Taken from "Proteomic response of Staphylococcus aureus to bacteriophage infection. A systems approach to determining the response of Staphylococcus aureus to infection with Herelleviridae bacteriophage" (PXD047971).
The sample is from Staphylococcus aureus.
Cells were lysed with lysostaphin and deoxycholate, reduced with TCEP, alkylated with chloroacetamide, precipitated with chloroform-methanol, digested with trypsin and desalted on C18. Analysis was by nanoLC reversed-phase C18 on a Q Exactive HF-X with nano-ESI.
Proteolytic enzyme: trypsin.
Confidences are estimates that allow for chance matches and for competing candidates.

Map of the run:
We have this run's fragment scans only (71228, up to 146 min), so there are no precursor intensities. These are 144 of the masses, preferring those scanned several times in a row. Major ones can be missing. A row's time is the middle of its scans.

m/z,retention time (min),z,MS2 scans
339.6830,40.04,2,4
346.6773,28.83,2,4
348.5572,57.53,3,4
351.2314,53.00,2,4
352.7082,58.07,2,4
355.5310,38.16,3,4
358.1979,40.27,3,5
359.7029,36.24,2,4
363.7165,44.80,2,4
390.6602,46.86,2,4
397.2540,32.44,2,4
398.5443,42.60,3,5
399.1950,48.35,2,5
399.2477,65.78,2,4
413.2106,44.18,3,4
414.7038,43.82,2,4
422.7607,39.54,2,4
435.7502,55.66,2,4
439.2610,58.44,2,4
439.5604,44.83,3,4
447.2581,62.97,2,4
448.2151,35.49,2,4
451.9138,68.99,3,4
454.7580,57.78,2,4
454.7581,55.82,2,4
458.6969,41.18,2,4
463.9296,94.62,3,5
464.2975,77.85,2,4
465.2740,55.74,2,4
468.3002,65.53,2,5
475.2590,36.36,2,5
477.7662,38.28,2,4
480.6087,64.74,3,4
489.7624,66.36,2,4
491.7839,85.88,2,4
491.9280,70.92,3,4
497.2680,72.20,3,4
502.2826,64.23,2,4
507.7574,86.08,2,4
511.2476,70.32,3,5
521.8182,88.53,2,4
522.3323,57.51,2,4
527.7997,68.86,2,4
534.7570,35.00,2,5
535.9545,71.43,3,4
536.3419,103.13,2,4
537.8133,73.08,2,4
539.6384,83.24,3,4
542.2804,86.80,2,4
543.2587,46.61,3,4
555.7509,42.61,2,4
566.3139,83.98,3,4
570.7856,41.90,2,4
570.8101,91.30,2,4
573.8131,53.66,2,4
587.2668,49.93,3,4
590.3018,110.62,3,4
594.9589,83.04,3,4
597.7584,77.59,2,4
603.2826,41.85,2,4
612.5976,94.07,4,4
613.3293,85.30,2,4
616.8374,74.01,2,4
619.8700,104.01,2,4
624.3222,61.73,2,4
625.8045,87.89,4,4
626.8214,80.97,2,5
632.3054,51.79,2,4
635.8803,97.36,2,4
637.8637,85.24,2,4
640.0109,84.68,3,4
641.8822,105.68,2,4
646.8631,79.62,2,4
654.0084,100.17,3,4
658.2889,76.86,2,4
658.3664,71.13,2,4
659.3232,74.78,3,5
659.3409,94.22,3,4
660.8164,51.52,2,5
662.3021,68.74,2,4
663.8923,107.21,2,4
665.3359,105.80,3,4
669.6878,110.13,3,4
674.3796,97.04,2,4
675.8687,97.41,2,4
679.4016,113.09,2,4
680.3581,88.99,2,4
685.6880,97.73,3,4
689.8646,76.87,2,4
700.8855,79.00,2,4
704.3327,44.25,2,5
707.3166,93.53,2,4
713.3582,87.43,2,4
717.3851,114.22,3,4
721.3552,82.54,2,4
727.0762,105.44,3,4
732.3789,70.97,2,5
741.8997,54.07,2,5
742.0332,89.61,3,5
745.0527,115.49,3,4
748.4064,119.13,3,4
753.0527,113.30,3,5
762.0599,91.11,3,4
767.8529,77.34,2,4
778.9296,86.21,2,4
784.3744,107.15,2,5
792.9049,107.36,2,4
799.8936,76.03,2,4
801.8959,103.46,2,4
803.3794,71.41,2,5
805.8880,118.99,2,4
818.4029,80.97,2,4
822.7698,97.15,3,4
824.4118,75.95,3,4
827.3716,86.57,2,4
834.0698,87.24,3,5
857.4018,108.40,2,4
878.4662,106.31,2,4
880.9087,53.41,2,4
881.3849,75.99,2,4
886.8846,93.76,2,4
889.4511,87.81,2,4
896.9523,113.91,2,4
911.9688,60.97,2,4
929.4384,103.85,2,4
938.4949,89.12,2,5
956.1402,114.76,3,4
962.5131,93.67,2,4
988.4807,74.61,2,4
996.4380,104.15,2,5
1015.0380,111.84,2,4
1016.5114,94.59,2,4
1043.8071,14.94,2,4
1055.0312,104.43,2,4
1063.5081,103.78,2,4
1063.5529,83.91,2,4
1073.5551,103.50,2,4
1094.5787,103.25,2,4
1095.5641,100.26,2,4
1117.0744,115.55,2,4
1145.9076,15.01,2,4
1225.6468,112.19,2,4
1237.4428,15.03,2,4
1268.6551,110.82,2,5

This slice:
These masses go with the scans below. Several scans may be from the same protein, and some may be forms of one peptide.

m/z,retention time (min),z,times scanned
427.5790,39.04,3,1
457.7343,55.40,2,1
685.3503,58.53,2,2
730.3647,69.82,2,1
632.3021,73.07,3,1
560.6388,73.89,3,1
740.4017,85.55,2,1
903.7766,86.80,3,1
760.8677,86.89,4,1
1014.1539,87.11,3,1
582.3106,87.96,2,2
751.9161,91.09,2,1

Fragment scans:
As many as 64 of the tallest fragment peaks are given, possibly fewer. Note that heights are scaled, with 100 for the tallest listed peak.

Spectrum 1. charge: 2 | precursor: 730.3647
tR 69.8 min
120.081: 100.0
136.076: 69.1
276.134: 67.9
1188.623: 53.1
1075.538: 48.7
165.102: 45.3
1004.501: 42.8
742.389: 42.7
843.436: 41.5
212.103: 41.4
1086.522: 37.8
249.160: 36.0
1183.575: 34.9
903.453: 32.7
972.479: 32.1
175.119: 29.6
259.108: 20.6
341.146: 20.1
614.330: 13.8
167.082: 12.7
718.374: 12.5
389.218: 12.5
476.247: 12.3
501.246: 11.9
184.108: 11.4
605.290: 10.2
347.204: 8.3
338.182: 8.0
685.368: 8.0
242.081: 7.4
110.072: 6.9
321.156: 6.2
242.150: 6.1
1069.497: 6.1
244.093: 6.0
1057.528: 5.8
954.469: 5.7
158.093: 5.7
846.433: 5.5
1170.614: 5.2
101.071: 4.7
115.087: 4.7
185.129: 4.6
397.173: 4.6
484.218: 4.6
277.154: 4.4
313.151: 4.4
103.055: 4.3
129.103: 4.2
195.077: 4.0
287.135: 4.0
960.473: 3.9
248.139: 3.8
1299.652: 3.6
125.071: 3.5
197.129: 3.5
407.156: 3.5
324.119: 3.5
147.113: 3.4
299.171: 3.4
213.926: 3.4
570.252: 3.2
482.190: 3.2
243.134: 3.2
Annotated peaks: 136.076 = immonium Y, 158.093 = y1-NH3, 175.119 = y1, 242.150 = int(GAL), 249.160 = a2, 277.154 = b2, 321.156 = y2-NH3, 338.182 = y2, 341.146 = int(PNE), 484.218 = y3-NH3, 501.246 = y3, 570.252 = int(PNETGA), 614.330 = y4, 685.368 = y5, 742.389 = y6, 843.436 = y7, 954.469 = y8-H2O, 972.479 = y8, 1069.497 = y9-NH3, 1086.522 = y9, 1183.575 = y10
Candidates: {"YLPNETGALYYR": "near certain, 99%"}
Source protein: EVE domain-containing protein (G0Y27_09905, A0A6G4Q490)

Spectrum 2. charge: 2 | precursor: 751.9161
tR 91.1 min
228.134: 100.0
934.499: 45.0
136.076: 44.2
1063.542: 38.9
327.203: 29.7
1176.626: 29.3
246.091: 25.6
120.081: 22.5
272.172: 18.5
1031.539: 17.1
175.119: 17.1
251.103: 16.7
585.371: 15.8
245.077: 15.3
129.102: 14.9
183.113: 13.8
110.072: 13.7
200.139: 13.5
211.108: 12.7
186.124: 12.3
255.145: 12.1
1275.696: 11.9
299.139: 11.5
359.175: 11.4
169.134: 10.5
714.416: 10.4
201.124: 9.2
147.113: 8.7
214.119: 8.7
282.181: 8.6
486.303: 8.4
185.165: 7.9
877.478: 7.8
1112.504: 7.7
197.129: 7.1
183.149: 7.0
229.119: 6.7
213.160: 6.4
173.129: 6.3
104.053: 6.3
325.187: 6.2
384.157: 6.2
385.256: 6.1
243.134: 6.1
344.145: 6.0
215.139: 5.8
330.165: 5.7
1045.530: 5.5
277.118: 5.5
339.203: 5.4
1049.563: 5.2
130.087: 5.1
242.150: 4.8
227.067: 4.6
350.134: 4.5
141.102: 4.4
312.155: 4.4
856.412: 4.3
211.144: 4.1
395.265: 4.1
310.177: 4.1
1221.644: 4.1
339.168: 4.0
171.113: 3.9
Annotated peaks: 136.076 = immonium Y, 173.129 = int(VT-CO), 175.119 = y1, 183.113 = int(VT-H2O), 183.149 = int(LP-CO), 185.165 = int(VL-CO), 186.124 = int(NV-CO), 197.129 = int(TL-H2O), 200.139 = a2, 201.124 = int(VT), 211.108 = b2-NH3, 211.144 = int(LP), 213.160 = int(VL), 214.119 = int(NV), 215.139 = int(TL), 228.134 = b2, 229.119 = int(EV), 243.134 = int(LE), 255.145 = y2-NH3, 272.172 = y2, 310.177 = b3-NH3, 312.155 = int(EVT-H2O), 327.203 = b3, 330.165 = int(EVT), 350.134 = int(EGY), 385.256 = y3, 486.303 = y4, 585.371 = y5, 714.416 = y6, 877.478 = y7, 934.499 = y8, 1045.530 = y9-H2O, 1063.542 = y9, 1176.626 = y10, 1275.696 = y11
Candidates: {"INVLEGYEVTLPR": "near certain, 99%"}
Source protein: EVE domain-containing protein (G0Y27_09905, A0A6G4Q490)

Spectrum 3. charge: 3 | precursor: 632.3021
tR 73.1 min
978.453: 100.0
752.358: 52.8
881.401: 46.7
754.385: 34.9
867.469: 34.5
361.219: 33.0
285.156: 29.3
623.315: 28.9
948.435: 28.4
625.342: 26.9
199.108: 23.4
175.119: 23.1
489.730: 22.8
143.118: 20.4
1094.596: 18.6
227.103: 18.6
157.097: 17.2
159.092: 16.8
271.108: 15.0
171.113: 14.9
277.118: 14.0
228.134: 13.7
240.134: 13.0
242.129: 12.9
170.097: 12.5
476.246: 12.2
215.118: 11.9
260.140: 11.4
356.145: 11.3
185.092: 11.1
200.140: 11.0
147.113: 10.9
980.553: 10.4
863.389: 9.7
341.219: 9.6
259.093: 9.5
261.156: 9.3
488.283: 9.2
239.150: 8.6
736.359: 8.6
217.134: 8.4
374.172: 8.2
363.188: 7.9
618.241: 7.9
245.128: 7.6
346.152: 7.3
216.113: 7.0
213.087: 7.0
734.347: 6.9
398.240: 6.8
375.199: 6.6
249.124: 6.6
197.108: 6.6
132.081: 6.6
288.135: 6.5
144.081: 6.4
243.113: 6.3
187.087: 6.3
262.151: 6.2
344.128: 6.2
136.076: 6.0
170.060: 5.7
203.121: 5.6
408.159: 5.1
Annotated peaks: 147.113 = y1, 157.097 = a2, 185.092 = b2, 363.188 = y3, 736.359 = y6, 948.435 = y8
Candidates: {"SPFEMVQKPDMLESEK": "very likely, 90%"}
Source protein: EVE domain-containing protein (G0Y27_09905, A0A6G4Q490)
Apparently also in the isolation window: AVNLLEHLAER (2+), giving 171.113 = b2, 175.119 = y1, 285.156 = b3, 375.199 = y3, 398.240 = b4, 488.283 = y4, 625.342 = y5, 754.385 = y6, 867.469 = y7, 980.553 = y8, 1094.596 = y9

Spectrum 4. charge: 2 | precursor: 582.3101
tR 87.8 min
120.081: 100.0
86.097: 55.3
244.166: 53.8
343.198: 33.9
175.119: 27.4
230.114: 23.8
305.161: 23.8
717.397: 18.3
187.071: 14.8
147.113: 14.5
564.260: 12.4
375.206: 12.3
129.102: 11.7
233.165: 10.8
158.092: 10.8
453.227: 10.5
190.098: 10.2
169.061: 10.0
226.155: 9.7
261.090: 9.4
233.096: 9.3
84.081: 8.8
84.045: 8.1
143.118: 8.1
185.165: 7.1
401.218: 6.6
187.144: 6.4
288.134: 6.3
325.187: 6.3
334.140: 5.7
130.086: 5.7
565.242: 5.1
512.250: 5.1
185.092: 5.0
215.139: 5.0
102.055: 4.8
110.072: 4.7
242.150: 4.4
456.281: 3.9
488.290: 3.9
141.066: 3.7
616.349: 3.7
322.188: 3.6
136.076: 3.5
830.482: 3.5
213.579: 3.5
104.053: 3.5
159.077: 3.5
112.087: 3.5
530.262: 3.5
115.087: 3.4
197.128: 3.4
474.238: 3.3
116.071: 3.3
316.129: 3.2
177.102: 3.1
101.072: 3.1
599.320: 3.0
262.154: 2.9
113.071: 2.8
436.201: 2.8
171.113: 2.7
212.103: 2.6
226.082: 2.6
Annotated peaks: 84.045 = immonium E-H2O, 84.081 = immonium K-NH3, 86.097 = immonium L/I, 101.072 = immonium Q, 102.055 = a1, 104.053 = immonium M, 120.081 = immonium F, 129.102 = y1-H2O, 130.086 = y1-NH3, 147.113 = y1, 159.077 = a2, 169.061 = b2-H2O, 187.071 = b2, 187.144 = int(IT-CO), 197.128 = int(IT-H2O), 212.103 = int(TQ-H2O), 215.139 = int(IT), 226.155 = y2-H2O, 230.114 = int(TQ), 242.150 = int(QL), 244.166 = y2, 316.129 = b3-H2O, 325.187 = int(ITQ-H2O), 334.140 = b3, 343.198 = int(ITQ), 375.206 = y3, 456.281 = int(ITQL), 474.238 = int(TQLM), 488.290 = y4, 530.262 = b5-H2O, 599.320 = y5-NH3, 616.349 = y5, 717.397 = y6, 830.482 = y7
Candidates: {"EGFITQLMPK": "near certain, 99%"}
Source protein: EVE domain-containing protein (G0Y27_09905, A0A6G4Q490)

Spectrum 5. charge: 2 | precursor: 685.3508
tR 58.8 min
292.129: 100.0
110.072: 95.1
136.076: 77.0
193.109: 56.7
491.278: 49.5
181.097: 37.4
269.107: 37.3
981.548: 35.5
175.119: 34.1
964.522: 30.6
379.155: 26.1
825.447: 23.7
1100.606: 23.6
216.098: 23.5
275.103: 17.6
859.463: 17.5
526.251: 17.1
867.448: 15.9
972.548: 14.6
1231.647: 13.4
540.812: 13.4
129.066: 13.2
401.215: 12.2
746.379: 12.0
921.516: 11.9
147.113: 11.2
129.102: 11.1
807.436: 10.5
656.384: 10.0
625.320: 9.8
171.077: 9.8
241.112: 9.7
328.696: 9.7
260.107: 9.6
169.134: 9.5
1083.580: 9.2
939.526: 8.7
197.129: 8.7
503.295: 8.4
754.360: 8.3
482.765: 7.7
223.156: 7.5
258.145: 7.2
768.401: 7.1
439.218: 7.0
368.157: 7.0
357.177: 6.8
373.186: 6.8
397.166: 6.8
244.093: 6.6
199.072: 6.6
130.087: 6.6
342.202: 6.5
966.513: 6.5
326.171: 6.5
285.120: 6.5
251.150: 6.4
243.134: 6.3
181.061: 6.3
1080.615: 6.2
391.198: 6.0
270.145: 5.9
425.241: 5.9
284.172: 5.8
Annotated peaks: 129.102 = y1-H2O, 130.087 = y1-NH3, 136.076 = immonium Y, 147.113 = y1, 199.072 = b2-NH3, 216.098 = b2, 258.145 = y2-H2O, 285.120 = b3-H2O, 439.218 = y3, 526.251 = y4, 625.320 = y5, 754.360 = y6, 867.448 = y7, 966.513 = y8
Candidates: {"TNSTVIEVSYEK": "very likely, 90%"}
Source protein: EVE domain-containing protein (G0Y27_09905, A0A6G4Q490)

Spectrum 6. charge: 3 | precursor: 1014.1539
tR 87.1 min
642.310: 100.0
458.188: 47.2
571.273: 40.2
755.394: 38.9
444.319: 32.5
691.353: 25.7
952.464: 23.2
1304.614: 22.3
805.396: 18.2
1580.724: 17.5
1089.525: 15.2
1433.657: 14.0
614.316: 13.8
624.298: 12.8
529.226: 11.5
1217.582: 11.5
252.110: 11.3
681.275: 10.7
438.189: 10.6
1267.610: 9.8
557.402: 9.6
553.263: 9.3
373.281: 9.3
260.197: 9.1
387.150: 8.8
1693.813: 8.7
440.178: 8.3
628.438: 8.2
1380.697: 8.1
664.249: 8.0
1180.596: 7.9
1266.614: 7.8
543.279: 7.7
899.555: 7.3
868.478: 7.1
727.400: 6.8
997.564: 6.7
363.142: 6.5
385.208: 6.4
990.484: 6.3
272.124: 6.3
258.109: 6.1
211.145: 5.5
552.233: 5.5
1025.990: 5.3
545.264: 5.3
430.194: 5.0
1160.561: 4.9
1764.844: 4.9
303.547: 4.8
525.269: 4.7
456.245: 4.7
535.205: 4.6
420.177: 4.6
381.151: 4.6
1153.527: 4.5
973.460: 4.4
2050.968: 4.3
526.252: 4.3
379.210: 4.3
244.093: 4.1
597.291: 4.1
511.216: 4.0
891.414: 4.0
Annotated peaks: 379.210 = y3, 381.151 = b6-NH3++, 420.177 = b3-H2O, 438.189 = b3, 535.205 = b4-NH3, 545.264 = y9++, 552.233 = b4, 664.249 = b5-NH3, 681.275 = b5, 691.353 = y6, 805.396 = y7, 891.414 = b7, 952.464 = y8, 973.460 = b8-NH3, 990.484 = b8, 1025.990 = y19++, 1089.525 = y9, 1160.561 = y10, 1180.596 = y22++, 1217.582 = y11, 1304.614 = y12, 1433.657 = y13, 1580.724 = y14, 1693.813 = y15, 1764.844 = y16, 2050.968 = y19
Candidates: {"WNHNEPLVGQTALFESGAHFNPSQGFR": "near certain, 99%"}
Source protein: EVE domain-containing protein (G0Y27_09905, A0A6G4Q490)

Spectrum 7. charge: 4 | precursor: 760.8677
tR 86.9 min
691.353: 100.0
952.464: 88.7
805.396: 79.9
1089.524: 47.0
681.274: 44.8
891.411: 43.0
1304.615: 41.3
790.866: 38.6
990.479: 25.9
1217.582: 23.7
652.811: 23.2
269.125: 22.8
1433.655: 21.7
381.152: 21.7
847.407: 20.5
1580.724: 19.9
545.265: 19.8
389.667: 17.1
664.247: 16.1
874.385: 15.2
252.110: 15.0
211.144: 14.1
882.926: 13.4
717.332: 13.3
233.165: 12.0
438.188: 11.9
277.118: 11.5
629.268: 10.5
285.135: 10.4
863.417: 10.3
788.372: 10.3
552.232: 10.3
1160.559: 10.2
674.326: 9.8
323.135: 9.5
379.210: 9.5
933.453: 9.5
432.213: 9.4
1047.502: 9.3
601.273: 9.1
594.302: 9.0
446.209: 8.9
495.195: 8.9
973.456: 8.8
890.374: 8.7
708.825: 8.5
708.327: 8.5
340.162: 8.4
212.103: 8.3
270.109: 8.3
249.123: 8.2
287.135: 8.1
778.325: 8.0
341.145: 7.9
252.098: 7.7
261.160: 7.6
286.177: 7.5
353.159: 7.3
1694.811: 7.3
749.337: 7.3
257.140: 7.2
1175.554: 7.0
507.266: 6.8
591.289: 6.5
Same neutral mass as scan 6, in a different charge state and at about the same time. Recurring here: that scan's y8, y9, y9++, y10, y11, y12, y13 and y14.
Annotated peaks: 211.144 = int(PL), 212.103 = int(NP), 233.165 = int(LF-CO), 249.123 = int(FE-CO), 252.110 = int(NH), 257.140 = int(HF-CO), 261.160 = int(LF), 269.125 = int(GQT-H2O), 277.118 = int(FE), 285.135 = int(HF), 286.177 = int(TAL), 287.135 = int(GQT), 323.135 = int(NEP-H2O), 341.145 = int(NEP), 353.159 = int(SGAH), 379.210 = y3, 381.152 = b6-NH3++, 389.667 = b6++, 438.188 = b3, 446.209 = b7++, 495.195 = int(NHNE), 507.266 = y4, 545.265 = y9++, 552.232 = b4, 594.302 = y5, 652.811 = y12++, 664.247 = b5-NH3, 674.326 = b12++, 681.274 = b5, 691.353 = y6, 708.327 = y13-H2O++, 708.825 = y13-NH3++, 717.332 = y13++, 778.325 = b6, 788.372 = y7-NH3, 790.866 = y14++, 805.396 = y7, 847.407 = y15++, 863.417 = a7, 874.385 = b7-NH3, 882.926 = y16++, 891.411 = b7, 933.453 = y17++, 952.464 = y8, 973.456 = b8-NH3, 990.479 = b8, 1047.502 = b9, 1089.524 = y9, 1160.559 = y10, 1175.554 = b10, 1217.582 = y11, 1304.615 = y12, 1433.655 = y13, 1580.724 = y14
Candidates: {"WNHNEPLVGQTALFESGAHFNPSQGFR": "near certain, 99%"}
Source protein: EVE domain-containing protein (G0Y27_09905, A0A6G4Q490)

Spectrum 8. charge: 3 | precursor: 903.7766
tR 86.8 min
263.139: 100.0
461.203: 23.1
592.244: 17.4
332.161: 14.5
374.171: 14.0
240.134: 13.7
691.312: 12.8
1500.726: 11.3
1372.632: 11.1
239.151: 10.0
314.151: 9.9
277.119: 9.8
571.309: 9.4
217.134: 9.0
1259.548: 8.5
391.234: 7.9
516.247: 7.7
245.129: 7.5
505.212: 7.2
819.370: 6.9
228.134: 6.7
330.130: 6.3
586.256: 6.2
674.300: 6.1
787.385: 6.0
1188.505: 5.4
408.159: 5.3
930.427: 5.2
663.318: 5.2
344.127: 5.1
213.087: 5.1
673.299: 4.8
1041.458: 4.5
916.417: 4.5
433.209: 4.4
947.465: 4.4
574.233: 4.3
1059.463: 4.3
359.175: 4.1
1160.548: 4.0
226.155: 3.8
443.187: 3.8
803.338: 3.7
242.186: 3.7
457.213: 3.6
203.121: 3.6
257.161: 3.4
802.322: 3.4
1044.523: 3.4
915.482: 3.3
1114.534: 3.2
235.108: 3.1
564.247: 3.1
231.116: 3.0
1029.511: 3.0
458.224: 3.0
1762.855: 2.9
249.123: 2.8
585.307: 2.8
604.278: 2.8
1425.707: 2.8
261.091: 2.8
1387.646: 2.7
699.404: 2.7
Annotated peaks: 203.121 = int(MV-CO), 213.087 = int(PD), 226.155 = int(KP), 228.134 = int(VQ), 231.116 = int(MV), 242.186 = int(LK), 245.129 = y2-H2O, 249.123 = int(FE-CO), 257.161 = int(QK), 261.091 = int(EM), 263.139 = y2, 277.119 = int(FE), 314.151 = b3-H2O, 330.130 = int(EEA), 332.161 = b3, 344.127 = int(PDM), 359.175 = int(MVQ), 374.171 = int(PFE), 391.234 = y3, 408.159 = int(FEM), 433.209 = a4, 457.213 = int(PDML), 458.224 = int(KEEA), 461.203 = b4, 505.212 = int(PFEM), 564.247 = a5, 574.233 = b5-H2O, 586.256 = int(PDMLE), 592.244 = b5, 604.278 = int(PFEMV), 663.318 = a6, 673.299 = b6-H2O, 691.312 = b6, 819.370 = b7, 947.465 = b8, 1044.523 = b9, 1762.855 = y15
Candidates: {"SPFEMVQKPDMLESEKEEALKPF": "very likely, 90%"}
Source protein: EVE domain-containing protein (G0Y27_09905, A0A6G4Q490)

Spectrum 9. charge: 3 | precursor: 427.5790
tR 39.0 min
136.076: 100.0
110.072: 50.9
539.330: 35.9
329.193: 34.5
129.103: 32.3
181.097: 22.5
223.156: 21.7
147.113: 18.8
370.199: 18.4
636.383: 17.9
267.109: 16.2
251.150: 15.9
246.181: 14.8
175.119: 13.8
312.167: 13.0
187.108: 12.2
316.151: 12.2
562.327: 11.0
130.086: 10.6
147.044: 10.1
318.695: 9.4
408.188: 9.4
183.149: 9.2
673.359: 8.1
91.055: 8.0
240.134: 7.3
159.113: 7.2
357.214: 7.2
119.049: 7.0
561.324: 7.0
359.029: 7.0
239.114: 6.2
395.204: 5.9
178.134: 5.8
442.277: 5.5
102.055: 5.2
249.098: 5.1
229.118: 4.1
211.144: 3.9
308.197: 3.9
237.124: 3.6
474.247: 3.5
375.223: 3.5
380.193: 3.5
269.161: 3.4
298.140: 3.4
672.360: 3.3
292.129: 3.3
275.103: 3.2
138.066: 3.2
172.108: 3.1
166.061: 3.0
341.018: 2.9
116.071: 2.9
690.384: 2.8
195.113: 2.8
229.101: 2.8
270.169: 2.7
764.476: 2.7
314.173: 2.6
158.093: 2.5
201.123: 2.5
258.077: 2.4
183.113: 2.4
Annotated peaks: 102.055 = immonium E, 110.072 = immonium H, 158.093 = y1-NH3, 175.119 = y1, 223.156 = a2, 251.150 = b2, 270.169 = y5++, 308.197 = int(PPI), 312.167 = y3-NH3, 314.173 = b5-H2O++, 318.695 = y6++, 329.193 = y3, 370.199 = b3-H2O, 380.193 = int(IHE), 395.204 = int(HEK), 442.277 = y4, 539.330 = y5, 636.383 = y6, 764.476 = y7
Candidates: {"HIHEKPPIPGR": "near certain, 99%"}
Source protein: EVE domain-containing protein (G0Y27_09905, A0A6G4Q490)

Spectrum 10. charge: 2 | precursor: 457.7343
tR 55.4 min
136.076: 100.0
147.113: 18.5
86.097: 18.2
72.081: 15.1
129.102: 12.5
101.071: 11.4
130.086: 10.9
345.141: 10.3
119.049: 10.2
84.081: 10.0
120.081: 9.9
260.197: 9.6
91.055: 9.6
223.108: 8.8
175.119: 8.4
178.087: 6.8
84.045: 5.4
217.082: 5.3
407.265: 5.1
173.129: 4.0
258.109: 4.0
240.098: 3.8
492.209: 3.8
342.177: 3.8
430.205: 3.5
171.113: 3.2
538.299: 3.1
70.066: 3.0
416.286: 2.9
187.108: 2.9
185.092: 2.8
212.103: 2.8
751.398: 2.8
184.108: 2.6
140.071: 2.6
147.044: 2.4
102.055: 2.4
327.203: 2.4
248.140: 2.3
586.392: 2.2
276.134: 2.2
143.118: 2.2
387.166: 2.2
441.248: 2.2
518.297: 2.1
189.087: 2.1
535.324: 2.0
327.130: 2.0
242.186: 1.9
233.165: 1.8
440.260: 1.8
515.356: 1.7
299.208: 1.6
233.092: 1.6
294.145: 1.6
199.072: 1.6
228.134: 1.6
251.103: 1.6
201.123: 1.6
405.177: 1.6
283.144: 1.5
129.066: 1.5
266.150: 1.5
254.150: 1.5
Annotated peaks: 84.045 = immonium E-H2O, 84.081 = immonium K-NH3, 86.097 = immonium L/I, 101.071 = immonium Q, 102.055 = immonium E, 120.081 = immonium F, 129.102 = y1-H2O, 130.086 = y1-NH3, 136.076 = immonium Y, 147.113 = y1, 189.087 = int(SE-CO), 199.072 = int(SE-H2O), 217.082 = int(SE), 223.108 = a2, 233.092 = b2-H2O, 240.098 = int(EQ-H2O), 242.186 = y2-H2O, 248.140 = int(QF-CO), 251.103 = b2, 258.109 = int(EQ), 260.197 = y2, 276.134 = int(QF), 327.130 = int(SEQ-H2O), 345.141 = int(SEQ), 387.166 = int(EQF-H2O), 405.177 = int(EQF), 407.265 = y3, 492.209 = int(SEQF), 518.297 = y4-NH3, 535.324 = y4, 751.398 = y6
Candidates: {"YSEQFLK": "near certain, 99%"}
Source protein: EVE domain-containing protein (G0Y27_09905, A0A6G4Q490)

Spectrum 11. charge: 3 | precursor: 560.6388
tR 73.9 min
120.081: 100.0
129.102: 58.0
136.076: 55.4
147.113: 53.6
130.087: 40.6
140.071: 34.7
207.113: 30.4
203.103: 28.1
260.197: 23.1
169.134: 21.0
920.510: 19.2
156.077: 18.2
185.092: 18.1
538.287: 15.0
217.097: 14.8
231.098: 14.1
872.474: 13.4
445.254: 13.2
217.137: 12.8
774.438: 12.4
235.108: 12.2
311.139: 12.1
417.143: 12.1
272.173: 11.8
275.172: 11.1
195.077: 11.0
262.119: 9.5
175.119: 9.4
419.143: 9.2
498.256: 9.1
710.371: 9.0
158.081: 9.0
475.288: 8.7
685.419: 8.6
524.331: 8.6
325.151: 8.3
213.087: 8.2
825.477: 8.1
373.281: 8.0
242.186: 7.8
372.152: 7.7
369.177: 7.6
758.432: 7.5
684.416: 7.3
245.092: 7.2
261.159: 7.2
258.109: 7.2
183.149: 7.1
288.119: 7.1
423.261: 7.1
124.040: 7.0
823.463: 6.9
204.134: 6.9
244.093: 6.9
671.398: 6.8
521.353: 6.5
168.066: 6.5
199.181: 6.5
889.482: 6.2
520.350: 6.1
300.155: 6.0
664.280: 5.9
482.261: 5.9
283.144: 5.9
Annotated peaks: 120.081 = immonium F, 129.102 = y1-H2O, 130.087 = y1-NH3, 136.076 = immonium Y, 147.113 = y1, 242.186 = y2-H2O, 245.092 = b2-NH3, 260.197 = y2, 262.119 = b2, 288.119 = int(TAD), 372.152 = int(NEQ), 423.261 = y3, 498.256 = int(PLTAD), 538.287 = y4, 710.371 = y6, 823.463 = y7, 920.510 = y8
Candidates: {"FNEQLKPLTADYLK": "near certain, 99%"}
Source protein: EVE domain-containing protein (G0Y27_09905, A0A6G4Q490)

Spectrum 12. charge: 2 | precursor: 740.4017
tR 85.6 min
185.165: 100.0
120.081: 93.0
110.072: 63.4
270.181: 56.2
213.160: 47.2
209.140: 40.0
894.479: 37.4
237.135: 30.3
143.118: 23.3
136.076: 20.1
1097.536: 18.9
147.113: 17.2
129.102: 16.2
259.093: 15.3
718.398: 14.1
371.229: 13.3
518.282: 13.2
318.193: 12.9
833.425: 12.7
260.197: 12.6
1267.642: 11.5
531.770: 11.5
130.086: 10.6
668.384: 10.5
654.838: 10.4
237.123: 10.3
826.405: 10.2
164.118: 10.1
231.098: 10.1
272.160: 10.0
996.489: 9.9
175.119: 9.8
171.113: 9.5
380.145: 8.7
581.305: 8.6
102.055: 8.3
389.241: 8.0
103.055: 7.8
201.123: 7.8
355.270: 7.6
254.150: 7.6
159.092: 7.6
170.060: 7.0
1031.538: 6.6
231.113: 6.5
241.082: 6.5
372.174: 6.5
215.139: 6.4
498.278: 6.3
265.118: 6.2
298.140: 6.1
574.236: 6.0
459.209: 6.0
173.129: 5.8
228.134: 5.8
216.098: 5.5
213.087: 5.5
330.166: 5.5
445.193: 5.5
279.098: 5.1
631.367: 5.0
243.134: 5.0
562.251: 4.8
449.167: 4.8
Annotated peaks: 102.055 = immonium E, 129.102 = y1-H2O, 130.086 = y1-NH3, 136.076 = immonium Y, 147.113 = y1, 185.165 = a2, 213.160 = b2, 254.150 = int(GIT-H2O), 260.197 = y2, 270.181 = b3, 272.160 = int(GIT), 330.166 = int(SLE), 371.229 = y3-H2O, 372.174 = int(LEE), 380.145 = int(TYD), 389.241 = y3, 445.193 = int(DSLE), 459.209 = int(SLEE), 518.282 = y4, 631.367 = y5, 718.398 = y6, 833.425 = y7, 996.489 = y8, 1097.536 = y9, 1267.642 = y11
Candidates: {"IVGITYDSLEEIK": "near certain, 99%"}
Source protein: EVE domain-containing protein (G0Y27_09905, A0A6G4Q490)

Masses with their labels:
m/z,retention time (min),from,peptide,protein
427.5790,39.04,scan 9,HIHEKPPIPGR,EVE domain-containing protein (A0A6G4Q490)
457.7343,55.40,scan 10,YSEQFLK,EVE domain-containing protein (A0A6G4Q490)
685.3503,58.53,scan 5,TNSTVIEVSYEK,EVE domain-containing protein (A0A6G4Q490)
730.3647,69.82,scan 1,YLPNETGALYYR,EVE domain-containing protein (A0A6G4Q490)
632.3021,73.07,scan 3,SPFEMVQKPDMLESEK,EVE domain-containing protein (A0A6G4Q490)
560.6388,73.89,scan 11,FNEQLKPLTADYLK,EVE domain-containing protein (A0A6G4Q490)
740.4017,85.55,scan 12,IVGITYDSLEEIK,EVE domain-containing protein (A0A6G4Q490)
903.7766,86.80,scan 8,SPFEMVQKPDMLESEKEEALKPF,EVE domain-containing protein (A0A6G4Q490)
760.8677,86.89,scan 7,WNHNEPLVGQTALFESGAHFNPSQGFR,EVE domain-containing protein (A0A6G4Q490)
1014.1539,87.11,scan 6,WNHNEPLVGQTALFESGAHFNPSQGFR,EVE domain-containing protein (A0A6G4Q490)
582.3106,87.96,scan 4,EGFITQLMPK,EVE domain-containing protein (A0A6G4Q490)
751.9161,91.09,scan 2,INVLEGYEVTLPR,EVE domain-containing protein (A0A6G4Q490)

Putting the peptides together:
- Scans 1, 2, 3, 4, 5, 6, 7, 8, 9, 10, 11 and 12: 11 peptides of EVE domain-containing protein (G0Y27_09905, A0A6G4Q490). These scans cover residues 17-43, 88-101, 204-226, 278-300, 344-365, 388-400, 426-438 and 441-447 of its 457 residues.